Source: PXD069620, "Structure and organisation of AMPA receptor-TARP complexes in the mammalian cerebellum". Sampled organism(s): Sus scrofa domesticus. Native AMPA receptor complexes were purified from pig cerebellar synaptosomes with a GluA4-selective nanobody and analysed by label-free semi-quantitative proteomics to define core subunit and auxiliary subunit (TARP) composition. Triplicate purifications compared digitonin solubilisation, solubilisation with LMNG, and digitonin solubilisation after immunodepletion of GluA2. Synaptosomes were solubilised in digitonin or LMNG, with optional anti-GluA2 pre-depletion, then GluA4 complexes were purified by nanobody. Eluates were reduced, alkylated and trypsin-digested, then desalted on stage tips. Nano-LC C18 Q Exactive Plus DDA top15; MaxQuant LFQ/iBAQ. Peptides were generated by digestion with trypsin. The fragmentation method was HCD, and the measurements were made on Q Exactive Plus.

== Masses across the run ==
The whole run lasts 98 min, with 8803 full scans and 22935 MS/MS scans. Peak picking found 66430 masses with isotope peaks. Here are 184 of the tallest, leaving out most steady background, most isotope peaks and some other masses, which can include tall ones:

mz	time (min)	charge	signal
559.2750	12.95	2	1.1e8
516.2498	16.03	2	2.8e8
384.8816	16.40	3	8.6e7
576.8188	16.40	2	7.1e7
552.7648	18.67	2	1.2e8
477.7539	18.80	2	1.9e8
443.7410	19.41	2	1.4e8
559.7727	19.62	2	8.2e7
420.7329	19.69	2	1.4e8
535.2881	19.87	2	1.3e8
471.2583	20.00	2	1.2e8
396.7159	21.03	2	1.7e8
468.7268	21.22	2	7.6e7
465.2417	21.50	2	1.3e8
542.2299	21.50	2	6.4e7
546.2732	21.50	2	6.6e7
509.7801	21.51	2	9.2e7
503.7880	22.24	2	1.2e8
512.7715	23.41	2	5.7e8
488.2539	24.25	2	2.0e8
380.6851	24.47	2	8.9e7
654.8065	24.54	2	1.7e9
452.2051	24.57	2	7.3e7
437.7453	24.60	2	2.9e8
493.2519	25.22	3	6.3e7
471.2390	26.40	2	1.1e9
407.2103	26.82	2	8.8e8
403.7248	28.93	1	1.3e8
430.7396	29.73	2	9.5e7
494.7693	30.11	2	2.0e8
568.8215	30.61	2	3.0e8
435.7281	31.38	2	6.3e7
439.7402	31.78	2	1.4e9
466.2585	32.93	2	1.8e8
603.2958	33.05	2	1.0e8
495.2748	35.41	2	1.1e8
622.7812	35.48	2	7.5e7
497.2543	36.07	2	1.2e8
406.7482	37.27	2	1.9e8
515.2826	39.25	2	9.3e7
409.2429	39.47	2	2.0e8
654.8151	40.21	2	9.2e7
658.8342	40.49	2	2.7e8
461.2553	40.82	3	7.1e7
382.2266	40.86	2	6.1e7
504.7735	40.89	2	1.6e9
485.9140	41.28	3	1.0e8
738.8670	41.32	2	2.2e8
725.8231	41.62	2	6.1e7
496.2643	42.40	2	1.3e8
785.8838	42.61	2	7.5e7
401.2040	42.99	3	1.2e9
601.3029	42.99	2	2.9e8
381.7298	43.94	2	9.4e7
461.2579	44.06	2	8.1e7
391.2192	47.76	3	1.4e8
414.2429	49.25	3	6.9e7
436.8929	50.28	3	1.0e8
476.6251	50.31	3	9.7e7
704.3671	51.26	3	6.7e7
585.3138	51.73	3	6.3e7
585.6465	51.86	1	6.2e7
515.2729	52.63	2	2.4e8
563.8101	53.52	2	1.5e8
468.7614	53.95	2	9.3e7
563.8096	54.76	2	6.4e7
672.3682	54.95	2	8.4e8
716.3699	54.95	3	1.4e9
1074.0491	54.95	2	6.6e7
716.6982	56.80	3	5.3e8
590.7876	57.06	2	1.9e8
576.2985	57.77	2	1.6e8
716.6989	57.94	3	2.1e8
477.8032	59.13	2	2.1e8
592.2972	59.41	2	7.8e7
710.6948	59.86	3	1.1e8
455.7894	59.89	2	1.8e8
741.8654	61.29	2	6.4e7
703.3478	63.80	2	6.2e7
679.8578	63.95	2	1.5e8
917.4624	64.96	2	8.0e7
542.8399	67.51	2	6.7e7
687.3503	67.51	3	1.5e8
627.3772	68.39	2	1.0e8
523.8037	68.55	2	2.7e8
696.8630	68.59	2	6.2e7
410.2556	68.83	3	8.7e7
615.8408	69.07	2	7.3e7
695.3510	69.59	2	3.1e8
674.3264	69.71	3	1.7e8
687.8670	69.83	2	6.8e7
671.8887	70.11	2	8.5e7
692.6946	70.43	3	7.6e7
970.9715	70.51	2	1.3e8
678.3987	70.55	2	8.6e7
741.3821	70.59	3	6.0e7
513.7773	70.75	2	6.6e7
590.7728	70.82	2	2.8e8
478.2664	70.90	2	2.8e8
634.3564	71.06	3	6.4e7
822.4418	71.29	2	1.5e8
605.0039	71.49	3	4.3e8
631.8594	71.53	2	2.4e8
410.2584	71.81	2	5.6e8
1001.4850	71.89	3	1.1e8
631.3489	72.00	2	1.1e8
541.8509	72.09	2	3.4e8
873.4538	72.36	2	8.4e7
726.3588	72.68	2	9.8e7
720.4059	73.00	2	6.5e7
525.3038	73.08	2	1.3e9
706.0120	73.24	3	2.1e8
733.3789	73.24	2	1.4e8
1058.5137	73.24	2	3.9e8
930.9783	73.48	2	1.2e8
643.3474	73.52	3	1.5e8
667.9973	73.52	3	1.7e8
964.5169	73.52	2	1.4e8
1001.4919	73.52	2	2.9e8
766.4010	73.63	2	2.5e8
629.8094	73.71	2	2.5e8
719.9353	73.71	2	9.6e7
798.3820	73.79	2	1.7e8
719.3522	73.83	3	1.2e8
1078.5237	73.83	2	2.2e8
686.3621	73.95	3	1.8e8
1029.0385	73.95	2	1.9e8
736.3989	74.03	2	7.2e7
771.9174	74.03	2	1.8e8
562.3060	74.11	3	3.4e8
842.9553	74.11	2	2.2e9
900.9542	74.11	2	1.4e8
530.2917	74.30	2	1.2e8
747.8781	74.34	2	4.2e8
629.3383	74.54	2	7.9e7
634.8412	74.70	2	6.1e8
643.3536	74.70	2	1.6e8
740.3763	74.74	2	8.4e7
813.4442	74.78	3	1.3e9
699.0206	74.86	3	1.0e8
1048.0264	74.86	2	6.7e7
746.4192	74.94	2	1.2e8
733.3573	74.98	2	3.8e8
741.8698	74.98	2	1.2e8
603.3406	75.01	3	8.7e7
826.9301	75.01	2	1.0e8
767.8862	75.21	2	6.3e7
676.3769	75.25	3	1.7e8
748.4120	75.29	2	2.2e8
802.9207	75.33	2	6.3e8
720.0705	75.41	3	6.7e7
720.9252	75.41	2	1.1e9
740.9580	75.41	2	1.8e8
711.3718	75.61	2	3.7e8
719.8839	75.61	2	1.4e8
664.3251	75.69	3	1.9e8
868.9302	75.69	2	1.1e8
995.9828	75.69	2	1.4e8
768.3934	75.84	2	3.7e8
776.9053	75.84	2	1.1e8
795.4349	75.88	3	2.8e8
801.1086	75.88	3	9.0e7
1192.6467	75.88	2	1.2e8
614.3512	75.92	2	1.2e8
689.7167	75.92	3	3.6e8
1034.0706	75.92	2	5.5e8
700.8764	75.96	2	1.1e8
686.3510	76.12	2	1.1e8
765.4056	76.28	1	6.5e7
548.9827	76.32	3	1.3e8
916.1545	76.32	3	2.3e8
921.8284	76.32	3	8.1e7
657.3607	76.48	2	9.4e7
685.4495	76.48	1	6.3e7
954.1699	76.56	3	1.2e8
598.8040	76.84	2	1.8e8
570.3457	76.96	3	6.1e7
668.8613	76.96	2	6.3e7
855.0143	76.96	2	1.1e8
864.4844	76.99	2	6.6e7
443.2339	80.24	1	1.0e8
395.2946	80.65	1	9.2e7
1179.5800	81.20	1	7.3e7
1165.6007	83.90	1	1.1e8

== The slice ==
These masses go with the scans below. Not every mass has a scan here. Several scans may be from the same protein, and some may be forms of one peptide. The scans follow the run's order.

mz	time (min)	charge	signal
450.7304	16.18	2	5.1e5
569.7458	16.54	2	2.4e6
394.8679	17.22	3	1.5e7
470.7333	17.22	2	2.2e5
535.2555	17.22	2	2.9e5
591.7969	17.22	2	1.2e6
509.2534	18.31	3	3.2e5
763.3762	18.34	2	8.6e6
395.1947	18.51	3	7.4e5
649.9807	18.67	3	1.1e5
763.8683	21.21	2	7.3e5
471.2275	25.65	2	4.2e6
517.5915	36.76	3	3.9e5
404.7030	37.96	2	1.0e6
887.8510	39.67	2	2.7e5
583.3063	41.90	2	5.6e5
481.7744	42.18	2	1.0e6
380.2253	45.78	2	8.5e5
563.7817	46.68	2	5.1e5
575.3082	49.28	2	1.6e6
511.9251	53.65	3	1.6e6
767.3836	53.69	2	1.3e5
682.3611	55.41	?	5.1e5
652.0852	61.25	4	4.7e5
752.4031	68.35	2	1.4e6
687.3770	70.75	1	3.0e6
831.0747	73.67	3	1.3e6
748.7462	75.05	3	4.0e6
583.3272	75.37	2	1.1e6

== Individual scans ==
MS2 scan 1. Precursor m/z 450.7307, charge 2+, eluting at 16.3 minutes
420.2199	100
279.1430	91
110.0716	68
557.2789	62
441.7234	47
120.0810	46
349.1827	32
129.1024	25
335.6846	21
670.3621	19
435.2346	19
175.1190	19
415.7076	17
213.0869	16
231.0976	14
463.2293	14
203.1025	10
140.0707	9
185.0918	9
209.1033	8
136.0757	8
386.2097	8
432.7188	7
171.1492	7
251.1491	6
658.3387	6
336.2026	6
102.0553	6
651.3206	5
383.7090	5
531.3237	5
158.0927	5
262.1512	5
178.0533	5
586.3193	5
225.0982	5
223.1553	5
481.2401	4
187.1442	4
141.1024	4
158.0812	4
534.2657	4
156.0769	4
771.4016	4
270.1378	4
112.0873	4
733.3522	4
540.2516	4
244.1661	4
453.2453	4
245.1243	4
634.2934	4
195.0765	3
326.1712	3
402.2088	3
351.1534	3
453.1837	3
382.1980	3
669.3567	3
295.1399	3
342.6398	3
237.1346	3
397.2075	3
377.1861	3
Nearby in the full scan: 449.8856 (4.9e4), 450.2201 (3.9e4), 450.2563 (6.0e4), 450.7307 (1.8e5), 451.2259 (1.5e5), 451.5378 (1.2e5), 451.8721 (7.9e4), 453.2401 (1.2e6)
Best hit: ETLHASSR
Match probability: 99%
From: Gamma-aminobutyric acid type B receptor subunit 2 (GABBR2, A0A4X1TWZ4)
Matched peaks: 102.0553 (a1); 110.0716 (immonium H); 112.0873 (immonium R-NH3); 158.0927 (y1-NH3); 175.1190 (y1); 203.1025 (a2); 209.1033 (int HA); 213.0869 (b2-H2O); 223.1553 (int LH-CO); 231.0976 (b2); 245.1243 (y2-NH3); 251.1491 (int LH); 262.1512 (y2); 270.1378 (y5-H2O++); 279.1430 (y5++); 326.1712 (b3-H2O); 335.6846 (y6++); 349.1827 (y3); 386.2097 (y7++); 402.2088 (y4-H2O); 420.2199 (y4); 441.7234 (precursor-H2O++); 453.2453 (a4); 463.2293 (b4-H2O); 481.2401 (b4); 534.2657 (b5-H2O); 540.2516 (y5-NH3); 557.2789 (y5); 670.3621 (y6)

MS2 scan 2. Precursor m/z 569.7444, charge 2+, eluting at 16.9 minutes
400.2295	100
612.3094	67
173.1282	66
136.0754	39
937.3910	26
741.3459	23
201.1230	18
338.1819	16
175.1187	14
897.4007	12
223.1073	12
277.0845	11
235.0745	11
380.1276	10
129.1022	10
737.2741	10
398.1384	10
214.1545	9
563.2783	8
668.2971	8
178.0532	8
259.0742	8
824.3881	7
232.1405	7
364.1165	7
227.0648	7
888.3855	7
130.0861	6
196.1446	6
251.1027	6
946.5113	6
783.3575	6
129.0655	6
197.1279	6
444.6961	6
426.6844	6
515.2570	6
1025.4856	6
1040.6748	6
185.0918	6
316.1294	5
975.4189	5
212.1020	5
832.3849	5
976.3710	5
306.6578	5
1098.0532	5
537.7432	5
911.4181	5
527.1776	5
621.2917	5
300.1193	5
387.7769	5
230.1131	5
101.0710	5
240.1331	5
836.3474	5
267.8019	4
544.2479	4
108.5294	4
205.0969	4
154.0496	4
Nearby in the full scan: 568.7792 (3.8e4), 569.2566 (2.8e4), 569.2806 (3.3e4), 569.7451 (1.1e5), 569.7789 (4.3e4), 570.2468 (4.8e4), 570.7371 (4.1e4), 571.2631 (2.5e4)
Best hit: YSM[Oxidation]EPDPAGR
Match probability: 99%
From: Gamma-aminobutyric acid type B receptor subunit 2 (GABBR2, A0A4X1TWZ4)
Matched peaks: 101.0710 (int AG-CO); 129.0655 (int AG); 136.0754 (immonium Y); 175.1187 (y1); 223.1073 (a2); 232.1405 (y2); 235.0745 (int SM[Oxidation]); 251.1027 (b2); 259.0742 (int M[Oxidation]E-H2O); 277.0845 (int M[Oxidation]E); 306.6578 (y6++); 364.1165 (int SM[Oxidation]E); 380.1276 (b3-H2O); 398.1384 (b3); 400.2295 (y4); 444.6961 (y8++); 515.2570 (y5); 527.1776 (b4); 537.7432 (precursor-CH4SO++); 612.3094 (y6); 741.3459 (y7); 824.3881 (y8-CH4SO); 888.3855 (y8); 911.4181 (y9-CH4SO); 975.4189 (y9)

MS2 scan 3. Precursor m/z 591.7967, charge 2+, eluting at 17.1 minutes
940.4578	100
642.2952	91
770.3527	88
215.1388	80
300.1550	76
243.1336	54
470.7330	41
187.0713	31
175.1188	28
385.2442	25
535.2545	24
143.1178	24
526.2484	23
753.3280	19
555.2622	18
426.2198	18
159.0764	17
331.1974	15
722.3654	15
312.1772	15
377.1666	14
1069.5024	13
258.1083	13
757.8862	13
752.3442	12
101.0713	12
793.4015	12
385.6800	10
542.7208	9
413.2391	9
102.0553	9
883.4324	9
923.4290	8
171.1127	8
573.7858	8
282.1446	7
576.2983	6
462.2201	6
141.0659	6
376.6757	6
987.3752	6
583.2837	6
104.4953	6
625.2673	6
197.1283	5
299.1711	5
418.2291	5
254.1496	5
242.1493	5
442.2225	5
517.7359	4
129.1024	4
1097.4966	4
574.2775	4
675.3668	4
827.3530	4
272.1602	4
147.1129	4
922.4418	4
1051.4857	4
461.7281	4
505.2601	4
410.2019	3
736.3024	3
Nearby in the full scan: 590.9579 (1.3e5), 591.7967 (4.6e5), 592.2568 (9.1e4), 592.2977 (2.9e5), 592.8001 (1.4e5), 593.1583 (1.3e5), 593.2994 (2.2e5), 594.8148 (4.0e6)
Best hit: LEGLQSENHR
Match probability: 99%
From: Gamma-aminobutyric acid type B receptor subunit 2 (GABBR2, A0A4X1TWZ4)
Matched peaks: 101.0713 (immonium Q); 102.0553 (immonium E); 143.1178 (int GL-CO); 171.1127 (int GL); 175.1188 (y1); 215.1388 (a2); 242.1493 (int LQ); 243.1336 (b2); 272.1602 (a3); 282.1446 (b3-H2O); 299.1711 (int GLQ); 300.1550 (b3); 312.1772 (y2); 376.6757 (y6-H2O++); 377.1666 (y6-NH3++); 385.2442 (a4); 385.6800 (y6++); 413.2391 (b4); 426.2198 (y3); 442.2225 (y7++); 461.7281 (y8-H2O++); 462.2201 (y8-NH3++); 470.7330 (y8++); 526.2484 (y9-H2O++); 535.2545 (y9++); 555.2622 (y4); 583.2837 (precursor-NH3++); 625.2673 (y5-NH3); 642.2952 (y5); 752.3442 (y6-H2O); 753.3280 (y6-NH3); 770.3527 (y6); 883.4324 (y7); 922.4418 (y8-H2O); 923.4290 (y8-NH3); 940.4578 (y8); 1051.4857 (y9-H2O); 1069.5024 (y9)
Probable second peptide in the scan: GEAAGERPGEAAVASSPSK, charge 3, m/z 590.96; its peaks: 147.1129 (y1); 187.0713 (b2); 258.1083 (b3); 331.1974 (y3); 418.2291 (y4); 505.2601 (y5); 576.2983 (y6); 675.3668 (y7)

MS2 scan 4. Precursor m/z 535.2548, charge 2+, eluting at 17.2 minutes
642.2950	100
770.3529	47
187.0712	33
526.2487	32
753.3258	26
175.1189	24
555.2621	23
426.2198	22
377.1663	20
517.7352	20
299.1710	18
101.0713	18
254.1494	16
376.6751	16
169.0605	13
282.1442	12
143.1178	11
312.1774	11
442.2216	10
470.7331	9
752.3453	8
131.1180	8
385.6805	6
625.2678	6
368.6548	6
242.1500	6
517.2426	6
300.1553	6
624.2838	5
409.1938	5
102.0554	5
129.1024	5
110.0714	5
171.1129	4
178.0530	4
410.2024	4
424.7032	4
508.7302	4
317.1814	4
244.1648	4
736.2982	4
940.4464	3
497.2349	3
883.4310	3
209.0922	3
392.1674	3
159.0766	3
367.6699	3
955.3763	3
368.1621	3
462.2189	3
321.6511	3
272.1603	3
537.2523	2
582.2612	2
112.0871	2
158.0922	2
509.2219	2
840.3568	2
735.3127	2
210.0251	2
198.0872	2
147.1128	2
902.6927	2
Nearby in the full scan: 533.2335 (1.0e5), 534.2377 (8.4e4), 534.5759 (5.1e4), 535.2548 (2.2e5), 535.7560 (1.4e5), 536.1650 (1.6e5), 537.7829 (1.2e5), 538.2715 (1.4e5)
Compared with scan 3, the neutral mass is about 113.08 Da lighter. The two peak together, so the shorter may have broken off the longer in the ion source. Shared peaks include that scan's y3, y4, y5, y6, y6++, y7, y7++ and y8++. Moved by the same mass: scan 3's b3 to 187.0712 (b2 here), b4 to 300.1553 (b3 here).
Best hit: EGLQSENHR
Match probability: 99%
From: Gamma-aminobutyric acid type B receptor subunit 2 (GABBR2, A0A4X1TWZ4)
Matched peaks: 101.0713 (immonium Q); 102.0554 (a1); 110.0714 (immonium H); 112.0871 (immonium R-NH3); 143.1178 (int GL-CO); 158.0922 (y1-NH3); 159.0766 (a2); 169.0605 (b2-H2O); 171.1129 (int GL); 175.1189 (y1); 187.0712 (b2); 242.1500 (int LQ); 272.1603 (a3); 282.1442 (b3-H2O); 299.1710 (int GLQ); 300.1553 (b3); 312.1774 (y2); 321.6511 (y5++); 376.6751 (y6-H2O++); 377.1663 (y6-NH3++); 385.6805 (y6++); 409.1938 (y3-NH3); 410.2024 (b4-H2O); 426.2198 (y3); 442.2216 (y7++); 462.2189 (y8-NH3++); 470.7331 (y8++); 497.2349 (b5-H2O); 526.2487 (precursor-H2O++); 537.2523 (y4-H2O); 555.2621 (y4); 624.2838 (y5-H2O); 625.2678 (y5-NH3); 642.2950 (y5); 752.3453 (y6-H2O); 753.3258 (y6-NH3); 770.3529 (y6); 883.4310 (y7)

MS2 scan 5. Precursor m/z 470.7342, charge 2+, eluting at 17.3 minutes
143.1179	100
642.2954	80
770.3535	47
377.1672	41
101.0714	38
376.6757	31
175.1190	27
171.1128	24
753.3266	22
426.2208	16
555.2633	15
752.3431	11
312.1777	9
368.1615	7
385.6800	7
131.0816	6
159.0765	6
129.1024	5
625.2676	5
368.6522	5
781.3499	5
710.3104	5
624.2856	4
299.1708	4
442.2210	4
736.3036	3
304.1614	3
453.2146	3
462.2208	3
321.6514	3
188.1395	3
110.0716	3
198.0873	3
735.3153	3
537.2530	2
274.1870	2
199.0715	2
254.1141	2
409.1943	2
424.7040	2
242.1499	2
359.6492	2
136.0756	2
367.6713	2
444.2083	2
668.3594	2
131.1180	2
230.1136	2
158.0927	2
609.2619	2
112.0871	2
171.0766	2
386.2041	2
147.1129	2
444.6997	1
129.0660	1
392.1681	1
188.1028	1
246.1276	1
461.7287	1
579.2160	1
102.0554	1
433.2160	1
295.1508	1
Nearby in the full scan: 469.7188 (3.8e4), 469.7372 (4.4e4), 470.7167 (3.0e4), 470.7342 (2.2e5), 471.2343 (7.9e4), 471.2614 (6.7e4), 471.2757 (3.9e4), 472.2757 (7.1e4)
Against scan 4, this peptide measures about 129.04 Da lighter. The two peak together, so the shorter may have broken off the longer in the ion source. Recurring here: scan 4's y2, y3, y4, y5, y5++, y6, y6++ and y7++. Shifted by that mass: scan 4's b3 to 171.1128 (b2 here).
Best hit: GLQSENHR
Match probability: 99%
From: Gamma-aminobutyric acid type B receptor subunit 2 (GABBR2, A0A4X1TWZ4)
Matched peaks: 101.0714 (immonium Q); 102.0554 (immonium E); 110.0716 (immonium H); 112.0871 (immonium R-NH3); 143.1179 (a2); 158.0927 (y1-NH3); 171.1128 (b2); 175.1190 (y1); 242.1499 (int LQ); 295.1508 (y2-NH3); 299.1708 (b3); 312.1777 (y2); 321.6514 (y5++); 376.6757 (y6-H2O++); 377.1672 (y6-NH3++); 385.6800 (y6++); 386.2041 (b4); 409.1943 (y3-NH3); 426.2208 (y3); 433.2160 (y7-H2O++); 442.2210 (y7++); 461.7287 (precursor-H2O++); 462.2208 (precursor-NH3++); 537.2530 (y4-H2O); 555.2633 (y4); 624.2856 (y5-H2O); 625.2676 (y5-NH3); 642.2954 (y5); 752.3431 (y6-H2O); 753.3266 (y6-NH3); 770.3535 (y6)

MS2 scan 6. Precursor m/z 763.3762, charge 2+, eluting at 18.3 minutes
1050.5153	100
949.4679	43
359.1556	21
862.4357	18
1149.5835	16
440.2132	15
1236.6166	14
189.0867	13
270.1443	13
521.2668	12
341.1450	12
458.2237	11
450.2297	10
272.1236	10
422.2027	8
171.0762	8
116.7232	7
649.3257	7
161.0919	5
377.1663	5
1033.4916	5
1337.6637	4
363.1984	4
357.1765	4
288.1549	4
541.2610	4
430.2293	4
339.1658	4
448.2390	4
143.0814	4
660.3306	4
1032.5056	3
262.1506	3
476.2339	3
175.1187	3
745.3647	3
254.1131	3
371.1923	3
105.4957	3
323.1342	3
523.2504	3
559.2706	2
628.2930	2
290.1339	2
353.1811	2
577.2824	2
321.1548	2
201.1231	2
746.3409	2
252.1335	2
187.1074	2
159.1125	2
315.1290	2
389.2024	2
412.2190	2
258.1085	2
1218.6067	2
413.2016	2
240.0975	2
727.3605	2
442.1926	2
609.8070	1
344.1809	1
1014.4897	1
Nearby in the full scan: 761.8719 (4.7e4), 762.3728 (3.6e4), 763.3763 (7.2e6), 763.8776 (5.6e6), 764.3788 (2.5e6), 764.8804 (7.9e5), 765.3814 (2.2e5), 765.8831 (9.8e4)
Best hit: TSTSVTSVNQASTSR
Match probability: 99%
From: Gamma-aminobutyric acid type B receptor subunit 2 (GABBR2, A0A4X1TWZ4)
Matched peaks: 159.1125 (int SV-CO); 161.0919 (a2); 171.0762 (b2-H2O); 175.1187 (y1); 187.1074 (int SV); 189.0867 (b2); 201.1231 (int VT); 262.1506 (y2); 270.1443 (int TSV-H2O); 272.1236 (b3-H2O); 288.1549 (int TSV); 290.1339 (b3); 359.1556 (b4-H2O); 363.1984 (y3); 377.1663 (b4); 389.2024 (int TSVT); 448.2390 (a5); 450.2297 (y4); 458.2237 (b5-H2O); 476.2339 (b5); 521.2668 (y5); 559.2706 (b6-H2O); 577.2824 (b6); 609.8070 (y12-H2O++); 649.3257 (y6); 660.3306 (y13-H2O++); 745.3647 (b8-H2O); 746.3409 (y7-NH3); 862.4357 (y8); 949.4679 (y9); 1032.5056 (y10-H2O); 1033.4916 (y10-NH3); 1050.5153 (y10); 1149.5835 (y11); 1218.6067 (y12-H2O); 1236.6166 (y12); 1337.6637 (y13)

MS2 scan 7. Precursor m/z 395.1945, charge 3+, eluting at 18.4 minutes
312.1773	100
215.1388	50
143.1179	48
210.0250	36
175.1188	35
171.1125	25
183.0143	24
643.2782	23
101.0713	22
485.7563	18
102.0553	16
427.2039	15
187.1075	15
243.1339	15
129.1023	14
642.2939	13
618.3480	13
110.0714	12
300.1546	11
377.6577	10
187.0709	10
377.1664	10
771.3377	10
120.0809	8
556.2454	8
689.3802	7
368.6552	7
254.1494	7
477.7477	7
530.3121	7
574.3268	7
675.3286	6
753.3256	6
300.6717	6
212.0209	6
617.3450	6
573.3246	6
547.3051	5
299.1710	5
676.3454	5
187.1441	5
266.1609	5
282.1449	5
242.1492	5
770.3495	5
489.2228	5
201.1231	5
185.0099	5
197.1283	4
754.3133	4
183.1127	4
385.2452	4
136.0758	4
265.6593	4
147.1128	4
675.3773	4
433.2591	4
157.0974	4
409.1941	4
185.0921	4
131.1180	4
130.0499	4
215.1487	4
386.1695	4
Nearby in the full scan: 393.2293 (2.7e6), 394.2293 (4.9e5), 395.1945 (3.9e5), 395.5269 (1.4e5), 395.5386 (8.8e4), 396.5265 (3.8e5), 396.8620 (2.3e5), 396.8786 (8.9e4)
Relative to scan 3, this peptide measures about 0.98 Da heavier. The peaks in common include that scan's b2, b3, y1 and y2. Moved by the same mass, divided by the ion's charge: scan 3's y3 to 427.2039, y4 to 556.2454, y5 to 643.2782, y6 to 771.3377, y6++ to 386.1695.
Best hit: LEGLQSEN[Deamidated]HR
Match probability: 99%
From: Gamma-aminobutyric acid type B receptor subunit 2 (GABBR2, A0A4X1TWZ4)
Matched peaks: 101.0713 (immonium Q); 102.0553 (immonium E); 110.0714 (immonium H); 143.1179 (int GL-CO); 171.1125 (int GL); 175.1188 (y1); 187.0709 (int EG); 215.1388 (a2); 242.1492 (int LQ); 243.1339 (b2); 282.1449 (b3-H2O); 299.1710 (int GLQ); 300.1546 (b3); 312.1773 (y2); 377.1664 (y6-H2O++); 377.6577 (y6-NH3++); 386.1695 (y6++); 409.1941 (y3-H2O); 427.2039 (y3); 556.2454 (y4); 643.2782 (y5); 753.3256 (y6-H2O); 754.3133 (y6-NH3); 771.3377 (y6)

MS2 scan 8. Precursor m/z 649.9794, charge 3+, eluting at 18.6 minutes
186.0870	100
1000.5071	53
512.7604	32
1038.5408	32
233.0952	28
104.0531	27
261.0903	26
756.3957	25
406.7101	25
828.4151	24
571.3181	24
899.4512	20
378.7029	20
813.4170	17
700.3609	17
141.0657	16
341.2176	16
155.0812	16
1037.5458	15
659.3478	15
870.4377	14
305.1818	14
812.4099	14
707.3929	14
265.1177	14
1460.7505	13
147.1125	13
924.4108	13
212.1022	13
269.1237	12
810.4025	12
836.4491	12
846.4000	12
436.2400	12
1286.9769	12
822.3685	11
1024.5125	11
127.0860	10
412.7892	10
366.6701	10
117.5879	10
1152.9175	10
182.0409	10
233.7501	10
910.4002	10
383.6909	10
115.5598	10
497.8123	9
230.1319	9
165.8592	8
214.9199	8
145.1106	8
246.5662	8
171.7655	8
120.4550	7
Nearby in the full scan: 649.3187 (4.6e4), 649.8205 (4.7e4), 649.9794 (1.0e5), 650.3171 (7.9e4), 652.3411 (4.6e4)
Best hit: GGAAPAGGGAEAGPGGGPGGAGGAAAK
Match probability: 90%
From: Phospholipid-transporting ATPase (ATP9A, A5GFS1)
Matched peaks: 147.1125 (y1); 186.0870 (b3); 212.1022 (int GPG); 269.1237 (int GPGG); 378.7029 (y10++); 512.7604 (y14++); 659.3478 (y9); 756.3957 (y10); 813.4170 (y11); 846.4000 (y23++); 870.4377 (y12); 924.4108 (b13); 1024.5125 (y14)

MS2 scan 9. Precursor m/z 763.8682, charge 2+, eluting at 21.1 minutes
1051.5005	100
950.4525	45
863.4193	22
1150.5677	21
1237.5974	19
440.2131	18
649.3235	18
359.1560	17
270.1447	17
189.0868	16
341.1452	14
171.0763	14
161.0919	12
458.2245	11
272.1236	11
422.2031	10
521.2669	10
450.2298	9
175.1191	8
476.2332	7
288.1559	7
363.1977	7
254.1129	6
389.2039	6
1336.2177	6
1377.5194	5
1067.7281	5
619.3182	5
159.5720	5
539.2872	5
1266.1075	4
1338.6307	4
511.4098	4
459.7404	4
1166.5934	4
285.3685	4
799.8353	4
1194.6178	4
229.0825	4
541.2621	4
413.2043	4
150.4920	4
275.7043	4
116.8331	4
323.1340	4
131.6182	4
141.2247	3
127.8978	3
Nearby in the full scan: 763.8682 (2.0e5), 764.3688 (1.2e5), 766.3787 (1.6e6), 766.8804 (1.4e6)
Against scan 6, this peptide measures about 0.98 Da heavier. The peaks in common include scan 6's b2, b5, y1, y3, y4, y5 and y6. Shifted by that mass: scan 6's y8 to 863.4193, y9 to 950.4525, y10 to 1051.5005, y11 to 1150.5677, y12 to 1237.5974.
Best hit: TSTSVTSVN[Deamidated]QASTSR
Match probability: 98%
From: Gamma-aminobutyric acid type B receptor subunit 2 (GABBR2, A0A4X1TWZ4)
Matched peaks: 161.0919 (a2); 171.0763 (b2-H2O); 175.1191 (y1); 189.0868 (b2); 270.1447 (int TSV-H2O); 272.1236 (b3-H2O); 288.1559 (int TSV); 359.1560 (b4-H2O); 363.1977 (y3); 389.2039 (int TSVT); 450.2298 (y4); 458.2245 (b5-H2O); 476.2332 (b5); 521.2669 (y5); 649.3235 (y6); 863.4193 (y8); 950.4525 (y9); 1051.5005 (y10); 1150.5677 (y11); 1237.5974 (y12)

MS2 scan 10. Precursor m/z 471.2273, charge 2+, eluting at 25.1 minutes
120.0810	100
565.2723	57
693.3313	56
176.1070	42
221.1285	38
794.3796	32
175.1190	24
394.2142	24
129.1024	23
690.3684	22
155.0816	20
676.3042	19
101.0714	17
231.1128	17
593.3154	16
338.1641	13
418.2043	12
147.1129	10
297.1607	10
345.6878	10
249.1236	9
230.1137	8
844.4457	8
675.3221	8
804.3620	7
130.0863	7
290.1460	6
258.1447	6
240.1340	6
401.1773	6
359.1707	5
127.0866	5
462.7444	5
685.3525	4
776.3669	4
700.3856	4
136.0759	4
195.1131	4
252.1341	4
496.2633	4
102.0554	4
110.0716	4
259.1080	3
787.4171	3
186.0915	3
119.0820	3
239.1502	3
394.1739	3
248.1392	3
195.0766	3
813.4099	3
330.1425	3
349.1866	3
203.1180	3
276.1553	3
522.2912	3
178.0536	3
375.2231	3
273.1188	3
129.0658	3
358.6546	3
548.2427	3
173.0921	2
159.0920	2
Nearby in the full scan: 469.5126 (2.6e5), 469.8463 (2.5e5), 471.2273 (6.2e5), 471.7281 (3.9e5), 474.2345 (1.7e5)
Best hit: FTQFQDR
Match probability: 99%
From: Gamma-aminobutyric acid type B receptor subunit 2 (GABBR2, A0A4X1TWZ4)
Matched peaks: 101.0714 (immonium Q); 120.0810 (immonium F); 175.1190 (y1); 221.1285 (a2); 230.1137 (int TQ); 231.1128 (b2-H2O); 249.1236 (b2); 273.1188 (y2-NH3); 290.1460 (y2); 338.1641 (y5-H2O++); 349.1866 (a3); 359.1707 (b3-H2O); 401.1773 (y3-NH3); 418.2043 (y3); 548.2427 (y4-NH3); 565.2723 (y4); 675.3221 (y5-H2O); 676.3042 (y5-NH3); 693.3313 (y5); 776.3669 (y6-H2O); 794.3796 (y6)

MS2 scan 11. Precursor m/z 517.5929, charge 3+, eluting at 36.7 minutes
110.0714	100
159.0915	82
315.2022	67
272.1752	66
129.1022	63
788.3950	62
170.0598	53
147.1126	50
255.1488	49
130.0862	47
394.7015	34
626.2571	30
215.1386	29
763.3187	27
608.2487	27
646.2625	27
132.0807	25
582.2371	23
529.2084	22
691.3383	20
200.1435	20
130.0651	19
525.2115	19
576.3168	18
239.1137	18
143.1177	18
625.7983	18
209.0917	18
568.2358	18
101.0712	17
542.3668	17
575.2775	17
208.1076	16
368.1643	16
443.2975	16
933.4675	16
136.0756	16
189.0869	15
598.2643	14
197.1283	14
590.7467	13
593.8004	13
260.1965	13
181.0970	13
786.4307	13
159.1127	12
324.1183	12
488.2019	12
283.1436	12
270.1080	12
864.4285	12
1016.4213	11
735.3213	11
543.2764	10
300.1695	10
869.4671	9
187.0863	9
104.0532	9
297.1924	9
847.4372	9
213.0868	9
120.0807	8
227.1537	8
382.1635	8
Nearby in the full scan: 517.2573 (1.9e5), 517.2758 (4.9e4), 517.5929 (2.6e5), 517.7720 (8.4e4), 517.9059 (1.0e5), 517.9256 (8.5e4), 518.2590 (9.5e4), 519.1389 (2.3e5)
Best hit: WLTSEM[Oxidation]EDVKPAK as its M+1 isotope
Match probability: 99%
From: NADH dehydrogenase [ubiquinone] 1 alpha subcomplex subunit 9, mitochondrial (NDUFA9, A0A287AE88)
Matched peaks: 104.0532 (immonium M); 129.1022 (y1-H2O); 130.0862 (y1-NH3); 147.1126 (y1); 159.0915 (immonium W); 272.1752 (a2); 297.1924 (y3-H2O); 300.1695 (b2); 315.2022 (y3); 443.2975 (y4); 542.3668 (y5); 543.2764 (y10-CH4SO++); 575.2775 (y10++); 593.8004 (y11-CH4SO++); 625.7983 (y11++); 786.4307 (y7); 869.4671 (y8-CH4SO); 933.4675 (y8)

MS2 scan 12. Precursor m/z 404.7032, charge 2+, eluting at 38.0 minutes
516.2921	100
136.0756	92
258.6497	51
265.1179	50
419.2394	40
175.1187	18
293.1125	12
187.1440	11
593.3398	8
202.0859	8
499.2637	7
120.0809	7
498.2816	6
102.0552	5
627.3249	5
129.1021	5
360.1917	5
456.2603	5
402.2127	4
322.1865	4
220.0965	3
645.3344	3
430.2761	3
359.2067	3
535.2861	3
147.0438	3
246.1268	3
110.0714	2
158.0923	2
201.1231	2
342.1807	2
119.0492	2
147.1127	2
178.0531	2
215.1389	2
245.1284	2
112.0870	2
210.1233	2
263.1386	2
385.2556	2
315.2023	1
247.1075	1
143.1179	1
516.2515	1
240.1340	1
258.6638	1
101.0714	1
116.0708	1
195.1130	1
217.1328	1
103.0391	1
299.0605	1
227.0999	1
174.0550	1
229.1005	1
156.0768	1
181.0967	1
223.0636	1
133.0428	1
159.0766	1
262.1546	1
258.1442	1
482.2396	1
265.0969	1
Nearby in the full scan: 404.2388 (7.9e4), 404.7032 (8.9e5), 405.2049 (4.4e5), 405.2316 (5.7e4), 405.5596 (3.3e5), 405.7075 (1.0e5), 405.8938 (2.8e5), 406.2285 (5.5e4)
Best hit: no reliable match

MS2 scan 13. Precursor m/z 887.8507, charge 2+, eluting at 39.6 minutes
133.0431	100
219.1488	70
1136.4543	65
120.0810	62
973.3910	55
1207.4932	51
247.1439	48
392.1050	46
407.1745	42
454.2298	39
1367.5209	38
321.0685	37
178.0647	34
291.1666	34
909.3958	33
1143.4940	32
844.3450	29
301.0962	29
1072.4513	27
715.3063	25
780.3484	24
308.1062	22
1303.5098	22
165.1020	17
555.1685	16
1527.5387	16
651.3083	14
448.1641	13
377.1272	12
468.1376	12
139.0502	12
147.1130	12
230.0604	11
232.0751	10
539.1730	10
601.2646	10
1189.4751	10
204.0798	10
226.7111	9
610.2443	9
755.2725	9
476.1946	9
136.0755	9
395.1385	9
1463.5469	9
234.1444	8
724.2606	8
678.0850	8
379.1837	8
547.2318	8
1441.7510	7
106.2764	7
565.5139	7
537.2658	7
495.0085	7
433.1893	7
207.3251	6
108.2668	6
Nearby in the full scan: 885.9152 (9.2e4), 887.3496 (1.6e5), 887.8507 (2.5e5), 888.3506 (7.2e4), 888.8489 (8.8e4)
Best hit: VFC[Carbamidomethyl]C[Carbamidomethyl]AYEENM[Oxidation]YGSK as its M+1 isotope
Match probability: 99%
From: Gamma-aminobutyric acid type B receptor subunit 2 (GABBR2, A0A4X1TWZ4)
Matched peaks: 120.0810 (immonium F); 133.0431 (immonium C(cam)); 136.0755 (immonium Y); 147.1130 (y1); 204.0798 (int C[Carbamidomethyl]A-CO); 219.1488 (a2); 232.0751 (int C[Carbamidomethyl]A); 234.1444 (y2); 247.1439 (b2); 291.1666 (y3); 308.1062 (int FC[Carbamidomethyl]); 321.0685 (int C[Carbamidomethyl]C[Carbamidomethyl]); 379.1837 (a3); 392.1050 (int C[Carbamidomethyl]C[Carbamidomethyl]A); 395.1385 (int C[Carbamidomethyl]AY); 407.1745 (b3); 454.2298 (y4); 468.1376 (int FC[Carbamidomethyl]C[Carbamidomethyl]); 537.2658 (y5-CH4SO); 539.1730 (int FC[Carbamidomethyl]C[Carbamidomethyl]A); 555.1685 (int C[Carbamidomethyl]C[Carbamidomethyl]AY); 601.2646 (y5); 651.3083 (y6-CH4SO); 715.3063 (y6); 755.2725 (y12-H2O++); 780.3484 (y7-CH4SO); 844.3450 (y7); 909.3958 (y8-CH4SO); 973.3910 (y8); 1072.4513 (y9-CH4SO); 1136.4543 (y9); 1143.4940 (y10-CH4SO); 1189.4751 (y10-H2O); 1207.4932 (y10); 1367.5209 (y11); 1463.5469 (y12-CH4SO)

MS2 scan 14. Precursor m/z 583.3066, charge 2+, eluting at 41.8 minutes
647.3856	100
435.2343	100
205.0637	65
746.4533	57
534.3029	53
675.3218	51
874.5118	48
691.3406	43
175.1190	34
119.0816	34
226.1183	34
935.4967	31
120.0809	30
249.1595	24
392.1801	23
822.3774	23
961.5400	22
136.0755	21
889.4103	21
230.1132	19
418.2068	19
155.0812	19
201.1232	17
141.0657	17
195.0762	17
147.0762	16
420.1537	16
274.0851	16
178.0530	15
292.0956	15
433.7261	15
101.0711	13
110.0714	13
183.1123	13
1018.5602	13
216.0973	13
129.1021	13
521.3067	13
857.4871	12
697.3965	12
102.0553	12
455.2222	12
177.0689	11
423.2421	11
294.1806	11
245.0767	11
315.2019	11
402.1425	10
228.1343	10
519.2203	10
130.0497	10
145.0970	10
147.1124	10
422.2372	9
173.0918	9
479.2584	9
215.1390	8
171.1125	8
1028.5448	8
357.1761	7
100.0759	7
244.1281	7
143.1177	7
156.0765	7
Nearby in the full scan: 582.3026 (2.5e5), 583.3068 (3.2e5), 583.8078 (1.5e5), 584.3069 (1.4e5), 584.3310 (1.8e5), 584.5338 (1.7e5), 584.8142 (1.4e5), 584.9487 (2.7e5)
Best hit: M[Oxidation]GSQVIVPYR
Match probability: 99%
From: NADH dehydrogenase [ubiquinone] 1 alpha subcomplex subunit 9, mitochondrial (NDUFA9, A0A287AE88)
Matched peaks: 101.0711 (immonium Q); 136.0755 (immonium Y); 141.0657 (b2-CH4SO); 175.1190 (y1); 177.0689 (a2); 205.0637 (b2); 216.0973 (int SQ); 228.1343 (int QV); 274.0851 (b3-H2O); 292.0956 (b3); 402.1425 (b4-H2O); 418.2068 (y3-NH3); 420.1537 (b4); 435.2343 (y3); 455.2222 (b5-CH4SO); 519.2203 (b5); 534.3029 (y4); 647.3856 (y5); 746.4533 (y6); 857.4871 (y7-NH3); 874.5118 (y7); 961.5400 (y8); 1018.5602 (y9)
Probable second peptide in the scan: ATAVMPDGQFK, charge 2, m/z 582.79; its peaks: 147.1124 (y1); 173.0918 (b2); 244.1281 (b3); 294.1806 (y2); 422.2372 (y3); 479.2584 (y4); 691.3406 (y6); 822.3774 (y7)

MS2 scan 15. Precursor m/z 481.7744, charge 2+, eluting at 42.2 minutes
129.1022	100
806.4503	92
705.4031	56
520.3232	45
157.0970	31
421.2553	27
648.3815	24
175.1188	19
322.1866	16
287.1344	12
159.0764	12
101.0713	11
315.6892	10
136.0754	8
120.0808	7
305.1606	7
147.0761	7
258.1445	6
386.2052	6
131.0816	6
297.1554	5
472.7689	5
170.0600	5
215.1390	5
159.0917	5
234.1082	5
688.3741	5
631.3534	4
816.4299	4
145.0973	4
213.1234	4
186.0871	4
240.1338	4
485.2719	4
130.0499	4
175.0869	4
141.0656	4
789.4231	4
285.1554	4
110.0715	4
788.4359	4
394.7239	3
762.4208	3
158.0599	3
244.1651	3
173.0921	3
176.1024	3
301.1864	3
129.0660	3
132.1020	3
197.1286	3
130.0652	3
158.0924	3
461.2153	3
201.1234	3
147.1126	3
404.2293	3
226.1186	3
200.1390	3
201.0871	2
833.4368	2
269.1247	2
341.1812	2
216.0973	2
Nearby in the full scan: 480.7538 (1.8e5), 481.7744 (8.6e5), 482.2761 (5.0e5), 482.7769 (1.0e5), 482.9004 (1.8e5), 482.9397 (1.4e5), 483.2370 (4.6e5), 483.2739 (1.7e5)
Best hit: GVTGQVVFR
Match probability: 99%
From: Gamma-aminobutyric acid type B receptor subunit 2 (GABBR2, A0A4X1TWZ4)
Matched peaks: 101.0713 (immonium Q); 120.0808 (immonium F); 129.1022 (a2); 131.0816 (int TG-CO); 141.0656 (int TG-H2O); 157.0970 (b2); 158.0924 (y1-NH3); 159.0764 (int TG); 175.1188 (y1); 186.0871 (int GQ); 201.1234 (int VT); 240.1338 (b3-H2O); 258.1445 (b3); 269.1247 (int TGQ-H2O); 285.1554 (int GQV); 287.1344 (int TGQ); 297.1554 (b4-H2O); 305.1606 (y2-NH3); 322.1866 (y2); 386.2052 (int VTGQ); 394.7239 (y7-H2O++); 404.2293 (y3-NH3); 421.2553 (y3); 472.7689 (precursor-H2O++); 520.3232 (y4); 631.3534 (y5-NH3); 648.3815 (y5); 688.3741 (y6-NH3); 705.4031 (y6); 788.4359 (b8); 789.4231 (y7-NH3); 806.4503 (y7)

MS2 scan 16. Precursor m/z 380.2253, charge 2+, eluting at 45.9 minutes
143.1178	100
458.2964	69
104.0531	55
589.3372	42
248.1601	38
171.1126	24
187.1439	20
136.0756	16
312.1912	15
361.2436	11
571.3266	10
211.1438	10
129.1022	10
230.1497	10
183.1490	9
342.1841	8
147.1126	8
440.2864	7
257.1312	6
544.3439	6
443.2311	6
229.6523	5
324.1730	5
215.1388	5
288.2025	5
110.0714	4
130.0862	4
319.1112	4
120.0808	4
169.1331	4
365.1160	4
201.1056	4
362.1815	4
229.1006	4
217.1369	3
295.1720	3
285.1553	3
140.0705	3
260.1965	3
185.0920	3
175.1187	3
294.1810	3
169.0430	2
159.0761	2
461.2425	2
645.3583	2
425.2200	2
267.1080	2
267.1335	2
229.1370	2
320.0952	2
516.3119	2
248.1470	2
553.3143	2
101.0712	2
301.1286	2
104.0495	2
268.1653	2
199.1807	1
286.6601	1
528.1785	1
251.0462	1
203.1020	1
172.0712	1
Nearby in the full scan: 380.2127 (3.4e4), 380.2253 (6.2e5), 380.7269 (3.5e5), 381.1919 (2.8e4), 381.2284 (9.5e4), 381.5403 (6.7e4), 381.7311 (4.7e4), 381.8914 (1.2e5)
Best hit: GLMPLTK
Match probability: 99%
From: Gamma-aminobutyric acid type B receptor subunit 2 (GABBR2, A0A4X1TWZ4)
Matched peaks: 104.0531 (immonium M); 129.1022 (y1-H2O); 130.0862 (y1-NH3); 143.1178 (a2); 147.1126 (y1); 171.1126 (b2); 183.1490 (int PL-CO); 187.1439 (int LT-CO); 201.1056 (int MP-CO); 211.1438 (int PL); 215.1388 (int LT); 229.1006 (int MP); 229.6523 (y4++); 230.1497 (y2-H2O); 248.1601 (y2); 286.6601 (y5-NH3++); 294.1810 (int PLT-H2O); 295.1720 (y5++); 312.1912 (int PLT); 342.1841 (int LMP); 361.2436 (y3); 440.2864 (y4-H2O); 443.2311 (int MPLT); 458.2964 (y4); 571.3266 (y5-H2O); 589.3372 (y5)

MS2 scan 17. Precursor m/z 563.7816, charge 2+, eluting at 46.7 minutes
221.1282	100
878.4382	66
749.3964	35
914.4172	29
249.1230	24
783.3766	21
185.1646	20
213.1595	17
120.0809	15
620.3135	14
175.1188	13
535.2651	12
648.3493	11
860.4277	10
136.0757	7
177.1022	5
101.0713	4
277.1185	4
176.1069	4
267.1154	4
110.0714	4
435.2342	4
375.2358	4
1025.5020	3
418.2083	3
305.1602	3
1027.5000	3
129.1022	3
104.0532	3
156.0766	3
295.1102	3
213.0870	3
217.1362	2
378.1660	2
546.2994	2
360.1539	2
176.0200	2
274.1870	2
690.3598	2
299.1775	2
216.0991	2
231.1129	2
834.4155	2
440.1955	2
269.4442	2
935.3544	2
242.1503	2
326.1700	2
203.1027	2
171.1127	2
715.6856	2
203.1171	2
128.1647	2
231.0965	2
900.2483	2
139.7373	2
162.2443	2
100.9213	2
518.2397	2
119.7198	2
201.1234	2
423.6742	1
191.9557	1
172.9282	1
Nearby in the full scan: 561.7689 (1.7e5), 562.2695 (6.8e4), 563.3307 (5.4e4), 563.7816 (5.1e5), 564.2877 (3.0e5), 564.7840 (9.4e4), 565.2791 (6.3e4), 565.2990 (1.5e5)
Best hit: TFETLC[Carbamidomethyl]TVR
Match probability: 99%
From: Gamma-aminobutyric acid type B receptor subunit 2 (GABBR2, A0A4X1TWZ4)
Matched peaks: 120.0809 (immonium F); 175.1188 (y1); 201.1234 (int TV); 203.1027 (int ET-CO); 213.0870 (int ET-H2O); 221.1282 (a2); 231.0965 (int ET); 231.1129 (b2-H2O); 249.1230 (b2); 274.1870 (y2); 277.1185 (int FE); 360.1539 (b3-H2O); 375.2358 (y3); 378.1660 (b3); 518.2397 (y4-NH3); 535.2651 (y4); 648.3493 (y5); 749.3964 (y6); 860.4277 (y7-H2O); 878.4382 (y7); 1025.5020 (y8)

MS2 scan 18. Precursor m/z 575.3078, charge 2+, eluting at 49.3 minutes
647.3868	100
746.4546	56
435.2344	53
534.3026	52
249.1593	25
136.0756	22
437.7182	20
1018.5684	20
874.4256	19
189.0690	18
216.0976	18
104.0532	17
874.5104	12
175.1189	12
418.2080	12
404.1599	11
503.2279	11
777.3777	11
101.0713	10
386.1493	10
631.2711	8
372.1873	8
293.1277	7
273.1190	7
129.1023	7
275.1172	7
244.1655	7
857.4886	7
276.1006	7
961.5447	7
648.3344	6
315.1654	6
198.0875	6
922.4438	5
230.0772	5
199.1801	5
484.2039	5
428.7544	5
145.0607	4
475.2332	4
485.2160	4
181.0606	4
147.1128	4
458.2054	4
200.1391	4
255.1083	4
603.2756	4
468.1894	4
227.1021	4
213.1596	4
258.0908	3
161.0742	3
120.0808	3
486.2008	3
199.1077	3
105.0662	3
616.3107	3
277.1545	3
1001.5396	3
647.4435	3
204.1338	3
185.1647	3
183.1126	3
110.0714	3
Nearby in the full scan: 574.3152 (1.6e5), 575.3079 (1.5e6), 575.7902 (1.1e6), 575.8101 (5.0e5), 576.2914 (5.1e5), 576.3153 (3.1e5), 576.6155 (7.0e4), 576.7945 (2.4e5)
Compared with scan 14, the neutral mass is about 16.00 Da lighter. Shared peaks include scan 14's y1, y3, y4, y5, y6, y7, y8 and y9. Moved by the same mass: that scan's b2 to 189.0690, b3 to 276.1006, b4 to 404.1599, b5 to 503.2279.
Best hit: MGSQVIVPYR
Match probability: 99%
From: NADH dehydrogenase [ubiquinone] 1 alpha subcomplex subunit 9, mitochondrial (NDUFA9, A0A287AE88)
Matched peaks: 101.0713 (immonium Q); 104.0532 (immonium M); 136.0756 (immonium Y); 145.0607 (int GS); 161.0742 (a2); 175.1189 (y1); 185.1647 (int VI-CO); 189.0690 (b2); 198.0875 (int SQ-H2O); 213.1596 (int VI); 216.0976 (int SQ); 255.1083 (int GSQ-H2O); 258.0908 (b3-H2O); 273.1190 (int GSQ); 276.1006 (b3); 315.1654 (int SQV); 372.1873 (int GSQV); 386.1493 (b4-H2O); 404.1599 (b4); 418.2080 (y3-NH3); 435.2344 (y3); 475.2332 (a5); 485.2160 (b5-H2O); 486.2008 (b5-NH3); 503.2279 (b5); 534.3026 (y4); 616.3107 (b6); 647.3868 (y5); 746.4546 (y6); 857.4886 (y7-NH3); 874.5104 (y7); 961.5447 (y8); 1001.5396 (y9-NH3); 1018.5684 (y9)

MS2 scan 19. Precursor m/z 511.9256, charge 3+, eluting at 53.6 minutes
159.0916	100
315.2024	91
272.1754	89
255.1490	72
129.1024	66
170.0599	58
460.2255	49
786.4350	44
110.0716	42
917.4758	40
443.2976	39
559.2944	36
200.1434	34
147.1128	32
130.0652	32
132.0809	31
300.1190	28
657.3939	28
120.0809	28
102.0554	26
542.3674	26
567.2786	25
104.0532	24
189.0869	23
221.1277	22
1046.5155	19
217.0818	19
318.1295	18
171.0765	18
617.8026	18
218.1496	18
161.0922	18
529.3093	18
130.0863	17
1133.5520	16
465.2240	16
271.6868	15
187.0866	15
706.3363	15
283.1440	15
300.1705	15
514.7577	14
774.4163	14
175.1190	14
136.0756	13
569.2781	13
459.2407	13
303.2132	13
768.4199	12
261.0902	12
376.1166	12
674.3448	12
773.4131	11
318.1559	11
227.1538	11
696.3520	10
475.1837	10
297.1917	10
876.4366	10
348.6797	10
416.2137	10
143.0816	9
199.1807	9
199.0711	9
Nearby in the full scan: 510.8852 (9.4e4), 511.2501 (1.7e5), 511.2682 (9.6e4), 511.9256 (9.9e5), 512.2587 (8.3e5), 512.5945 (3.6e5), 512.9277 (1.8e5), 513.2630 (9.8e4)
Best hit: WLTSEMEDVKPAK
Match probability: 99%
From: NADH dehydrogenase [ubiquinone] 1 alpha subcomplex subunit 9, mitochondrial (NDUFA9, A0A287AE88)
Matched peaks: 102.0554 (immonium E); 104.0532 (immonium M); 129.1024 (y1-H2O); 130.0863 (y1-NH3); 147.1128 (y1); 159.0916 (immonium W); 161.0922 (int TS-CO); 171.0765 (int TS-H2O); 189.0869 (int TS); 199.0711 (int SE-H2O); 217.0818 (int SE); 218.1496 (y2); 261.0902 (int EM); 271.6868 (y5++); 272.1754 (a2); 297.1917 (y3-H2O); 300.1190 (int TSE-H2O); 300.1705 (b2); 315.2024 (y3); 318.1295 (int TSE); 376.1166 (int MED); 443.2976 (y4); 459.2407 (y8++); 475.1837 (int MEDV); 514.7577 (y9-H2O++); 542.3674 (y5); 567.2786 (y10++); 617.8026 (y11++); 657.3939 (y6); 674.3448 (y12++); 768.4199 (y7-H2O); 786.4350 (y7); 917.4758 (y8); 1046.5155 (y9); 1133.5520 (y10)

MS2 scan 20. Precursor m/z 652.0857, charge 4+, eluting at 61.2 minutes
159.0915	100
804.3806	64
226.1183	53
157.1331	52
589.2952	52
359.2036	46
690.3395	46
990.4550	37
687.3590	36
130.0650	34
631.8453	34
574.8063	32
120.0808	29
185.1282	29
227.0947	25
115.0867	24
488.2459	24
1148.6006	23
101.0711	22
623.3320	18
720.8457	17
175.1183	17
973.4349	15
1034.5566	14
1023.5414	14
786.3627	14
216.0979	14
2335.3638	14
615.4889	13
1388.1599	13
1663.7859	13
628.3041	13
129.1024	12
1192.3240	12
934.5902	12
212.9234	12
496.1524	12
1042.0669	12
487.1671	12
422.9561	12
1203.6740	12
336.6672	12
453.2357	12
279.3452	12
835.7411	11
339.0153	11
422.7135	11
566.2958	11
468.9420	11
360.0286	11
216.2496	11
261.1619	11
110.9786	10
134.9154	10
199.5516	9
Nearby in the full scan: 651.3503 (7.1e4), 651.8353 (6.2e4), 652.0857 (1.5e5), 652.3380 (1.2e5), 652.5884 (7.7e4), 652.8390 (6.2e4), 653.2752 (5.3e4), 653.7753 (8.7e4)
Best hit: AILKN[Deamidated]HLDQNPQLQWNTTEPSR as its M+1 isotope
Match probability: 60%
Not ruled out: AILKNHLDQ[Deamidated]NPQLQWNTTEPSR as its M+1 isotope, probability 20%; AILKNHLDQN[Deamidated]PQLQWNTTEPSR as its M+1 isotope, probability 10%
From: Gamma-aminobutyric acid type B receptor subunit 2 (GABBR2, A0A4X1TWZ4)
Matched peaks (best match): 101.0711 (immonium Q); 157.1331 (a2); 159.0915 (immonium W); 175.1183 (y1); 185.1282 (b2); 216.0979 (int NT); 226.1183 (int PQ); 336.6672 (y6-H2O++); 359.2036 (y3); 488.2459 (y4); 566.2958 (b10-NH3++); 574.8063 (b10++); 589.2952 (y5); 623.3320 (b11++); 687.3590 (b12++); 690.3395 (y6); 786.3627 (y7-H2O); 804.3806 (y7); 973.4349 (y8-NH3); 990.4550 (y8); 1034.5566 (b9); 1148.6006 (b10)

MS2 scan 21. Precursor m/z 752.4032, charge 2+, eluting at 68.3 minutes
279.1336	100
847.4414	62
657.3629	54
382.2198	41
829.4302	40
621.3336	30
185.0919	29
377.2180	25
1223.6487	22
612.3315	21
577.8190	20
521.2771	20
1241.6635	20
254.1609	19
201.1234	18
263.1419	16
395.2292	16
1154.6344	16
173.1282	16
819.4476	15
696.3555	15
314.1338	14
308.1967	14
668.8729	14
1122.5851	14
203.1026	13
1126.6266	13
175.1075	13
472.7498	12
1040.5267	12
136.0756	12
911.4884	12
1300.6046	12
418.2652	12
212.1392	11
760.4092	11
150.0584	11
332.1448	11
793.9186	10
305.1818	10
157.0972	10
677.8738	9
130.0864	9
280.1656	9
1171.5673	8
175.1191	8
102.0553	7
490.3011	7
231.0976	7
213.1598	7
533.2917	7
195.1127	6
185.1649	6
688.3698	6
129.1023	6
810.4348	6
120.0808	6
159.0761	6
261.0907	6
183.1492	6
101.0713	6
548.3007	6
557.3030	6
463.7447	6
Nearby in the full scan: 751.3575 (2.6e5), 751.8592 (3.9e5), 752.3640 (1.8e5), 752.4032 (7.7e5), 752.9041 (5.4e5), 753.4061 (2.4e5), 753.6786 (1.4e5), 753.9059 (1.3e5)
Best hit: GAPRPPPSSPPLSIM
Match probability: 99%
From: Gamma-aminobutyric acid type B receptor subunit 2 (GABBR2, A0A4X1TWZ4)
Matched peaks: 101.0713 (a2); 150.0584 (y1); 157.0972 (int PS-CO); 173.1282 (int LS-CO); 185.0919 (int PS); 195.1127 (int PP); 201.1234 (int LS); 254.1609 (int PR); 263.1419 (y2); 308.1967 (int PPL); 382.2198 (b4); 395.2292 (int SPPL); 463.7447 (b10-H2O++); 472.7498 (b10++); 521.2771 (b11++); 577.8190 (b12++); 612.3315 (b13-H2O++); 621.3336 (b13++); 657.3629 (y6); 668.8729 (b14-H2O++); 677.8738 (b14++); 688.3698 (y13++); 760.4092 (b8); 819.4476 (a9); 829.4302 (b9-H2O); 847.4414 (b9); 1122.5851 (y11); 1154.6344 (b12); 1223.6487 (b13-H2O); 1241.6635 (b13)

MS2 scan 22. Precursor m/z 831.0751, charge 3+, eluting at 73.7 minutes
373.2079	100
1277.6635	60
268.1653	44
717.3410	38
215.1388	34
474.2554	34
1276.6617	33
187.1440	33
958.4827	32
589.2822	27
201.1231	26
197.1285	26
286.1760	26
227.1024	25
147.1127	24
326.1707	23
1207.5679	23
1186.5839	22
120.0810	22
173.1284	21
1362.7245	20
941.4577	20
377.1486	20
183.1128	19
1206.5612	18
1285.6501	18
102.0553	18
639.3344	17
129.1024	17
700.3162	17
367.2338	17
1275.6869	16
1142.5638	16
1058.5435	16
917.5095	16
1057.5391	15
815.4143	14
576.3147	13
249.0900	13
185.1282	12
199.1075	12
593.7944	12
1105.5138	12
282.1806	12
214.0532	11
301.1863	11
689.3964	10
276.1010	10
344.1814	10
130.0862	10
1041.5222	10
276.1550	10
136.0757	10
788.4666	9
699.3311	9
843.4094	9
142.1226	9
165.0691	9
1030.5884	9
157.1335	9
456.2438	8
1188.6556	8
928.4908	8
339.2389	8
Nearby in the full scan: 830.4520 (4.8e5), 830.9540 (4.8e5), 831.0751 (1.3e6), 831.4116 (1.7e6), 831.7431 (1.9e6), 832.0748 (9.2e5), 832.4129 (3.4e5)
Best hit: ITELDKDLEEVTM[Oxidation]QLQDTPEK
Match probability: 99%
From: Gamma-aminobutyric acid type B receptor subunit 2 (GABBR2, A0A4X1TWZ4)
Matched peaks: 102.0553 (immonium E); 129.1024 (y1-H2O); 130.0862 (y1-NH3); 147.1127 (y1); 173.1284 (int VT-CO); 183.1128 (int VT-H2O); 187.1440 (a2); 197.1285 (b2-H2O); 199.1075 (int TP); 201.1231 (int VT); 215.1388 (b2); 227.1024 (int PE); 249.0900 (int TM[Oxidation]); 276.1010 (int M[Oxidation]Q); 276.1550 (y2); 326.1707 (b3-H2O); 344.1814 (b3); 373.2079 (y3); 377.1486 (int TM[Oxidation]Q); 456.2438 (y4-H2O); 474.2554 (y4); 589.2822 (y5); 593.7944 (b10++); 699.3311 (y6-H2O); 700.3162 (y6-NH3); 717.3410 (y6); 815.4143 (b7); 928.4908 (b8); 941.4577 (y8-NH3); 958.4827 (y8); 1041.5222 (y9-CH4SO); 1057.5391 (b9); 1058.5435 (b9 iso1); 1105.5138 (y9); 1142.5638 (y10-CH4SO); 1186.5839 (b10); 1206.5612 (y10); 1207.5679 (y10 iso1); 1285.6501 (b11)

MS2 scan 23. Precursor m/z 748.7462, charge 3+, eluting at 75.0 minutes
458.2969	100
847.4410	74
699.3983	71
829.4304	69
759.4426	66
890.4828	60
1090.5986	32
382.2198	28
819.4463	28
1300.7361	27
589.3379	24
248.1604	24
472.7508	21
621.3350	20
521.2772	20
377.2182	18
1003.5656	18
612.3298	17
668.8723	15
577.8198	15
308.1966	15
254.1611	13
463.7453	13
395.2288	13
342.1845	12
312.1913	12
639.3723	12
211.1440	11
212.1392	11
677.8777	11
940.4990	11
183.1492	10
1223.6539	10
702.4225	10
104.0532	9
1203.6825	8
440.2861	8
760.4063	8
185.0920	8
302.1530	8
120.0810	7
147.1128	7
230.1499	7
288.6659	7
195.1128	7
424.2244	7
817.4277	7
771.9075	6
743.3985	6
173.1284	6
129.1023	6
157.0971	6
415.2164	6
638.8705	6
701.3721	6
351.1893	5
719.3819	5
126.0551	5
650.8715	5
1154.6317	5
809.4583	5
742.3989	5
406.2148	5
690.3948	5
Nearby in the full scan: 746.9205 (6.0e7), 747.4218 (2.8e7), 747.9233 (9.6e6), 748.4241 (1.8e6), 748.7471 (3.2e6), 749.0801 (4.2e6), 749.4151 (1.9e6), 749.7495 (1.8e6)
Compared with scan 21, this peptide measures about 740.42 Da heavier. The peaks in common include scan 21's b8, b9, b10++, b11++, b12, b12++, b13++ and b14++. Moved by the same mass: scan 21's y1 to 890.4828 (y8 here), y2 to 1003.5656 (y9 here).
Best hit: GAPRPPPSSPPLSIMGLMPLTK
Match probability: 99%
From: Gamma-aminobutyric acid type B receptor subunit 2 (GABBR2, A0A4X1TWZ4)
Matched peaks: 104.0532 (immonium M); 129.1023 (y1-H2O); 147.1128 (y1); 157.0971 (int PS-CO); 183.1492 (int PL-CO); 185.0920 (int PS); 195.1128 (int PP); 211.1440 (int PL); 230.1499 (y2-H2O); 248.1604 (y2); 254.1611 (int PR); 288.6659 (b6++); 302.1530 (int IMG); 308.1966 (int PPL); 312.1913 (int PLT); 342.1845 (int LMP); 382.2198 (b4); 395.2288 (int SPPL); 415.2164 (b9-H2O++); 424.2244 (b9++); 440.2861 (y4-H2O); 458.2969 (y4); 463.7453 (b10-H2O++); 472.7508 (b10++); 521.2772 (b11++); 577.8198 (b12++); 589.3379 (y5); 612.3298 (b13-H2O++); 621.3350 (b13++); 650.8715 (y12++); 668.8723 (b14-H2O++); 677.8777 (b14++); 690.3948 (y13-H2O++); 699.3983 (y13++); 702.4225 (y6); 742.3989 (b8-H2O); 743.3985 (b15++); 759.4426 (y7); 760.4063 (b8); 771.9075 (b16++); 819.4463 (b17-H2O++); 829.4304 (b9-H2O); 847.4410 (b9); 890.4828 (y8); 1003.5656 (y9); 1090.5986 (y10); 1154.6317 (b12); 1203.6825 (y11); 1223.6539 (b13-H2O); 1300.7361 (y12)

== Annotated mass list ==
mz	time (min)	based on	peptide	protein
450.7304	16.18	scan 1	ETLHASSR	GABBR2
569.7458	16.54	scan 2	YSM[Oxidation]EPDPAGR	GABBR2
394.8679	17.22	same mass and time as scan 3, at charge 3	LEGLQSENHR	GABBR2
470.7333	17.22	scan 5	GLQSENHR	GABBR2
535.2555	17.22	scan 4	EGLQSENHR	GABBR2
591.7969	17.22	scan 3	LEGLQSENHR	GABBR2
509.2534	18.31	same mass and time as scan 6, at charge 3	TSTSVTSVNQASTSR	GABBR2
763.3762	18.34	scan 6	TSTSVTSVNQASTSR	GABBR2
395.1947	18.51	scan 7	LEGLQSEN[Deamidated]HR	GABBR2
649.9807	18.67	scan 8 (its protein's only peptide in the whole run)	GGAAPAGGGAEAGPGGGPGGAGGAAAK	ATP9A (rests on one peptide)
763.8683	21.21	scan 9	TSTSVTSVN[Deamidated]QASTSR	GABBR2
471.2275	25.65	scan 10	FTQFQDR	GABBR2
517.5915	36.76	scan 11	WLTSEM[Oxidation]EDVKPAK as its M+1 isotope	NDUFA9
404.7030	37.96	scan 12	unassigned	-
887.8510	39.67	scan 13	VFC[Carbamidomethyl]C[Carbamidomethyl]AYEENM[Oxidation]YGSK as its M+1 isotope	GABBR2
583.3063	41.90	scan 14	M[Oxidation]GSQVIVPYR	NDUFA9
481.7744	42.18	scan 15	GVTGQVVFR	GABBR2
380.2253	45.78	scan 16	GLMPLTK	GABBR2
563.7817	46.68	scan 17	TFETLC[Carbamidomethyl]TVR	GABBR2
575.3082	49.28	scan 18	MGSQVIVPYR	NDUFA9
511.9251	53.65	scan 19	WLTSEMEDVKPAK	NDUFA9
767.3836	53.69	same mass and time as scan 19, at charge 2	WLTSEMEDVKPAK	NDUFA9
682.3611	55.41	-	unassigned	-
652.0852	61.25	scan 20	AILKN[Deamidated]HLDQNPQLQWNTTEPSR as its M+1 isotope (uncertain)	GABBR2
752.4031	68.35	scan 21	GAPRPPPSSPPLSIM	GABBR2
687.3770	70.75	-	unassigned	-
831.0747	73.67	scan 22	ITELDKDLEEVTM[Oxidation]QLQDTPEK	GABBR2
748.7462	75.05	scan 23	GAPRPPPSSPPLSIMGLMPLTK	GABBR2
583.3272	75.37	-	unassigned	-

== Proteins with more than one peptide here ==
- Scans 1, 2, 3, 4, 5, 6, 7, 9, 10, 13, 15, 16, 17, 20, 21, 22 and 23: 15 peptides of Gamma-aminobutyric acid type B receptor subunit 2 (GABBR2, A0A4X1TWZ4). These scans cover residues 45-66, 263-276, 374-381, 410-418, 428-434, 548-556, 628-637, 773-797, 802-822 and 852-873 of its 941 residues.
- Scans 11, 14, 18 and 19: 2 peptides of NADH dehydrogenase [ubiquinone] 1 alpha subcomplex subunit 9, mitochondrial (NDUFA9, A0A287AE88). These scans cover residues 76-85 and 391-403 of its 407 residues.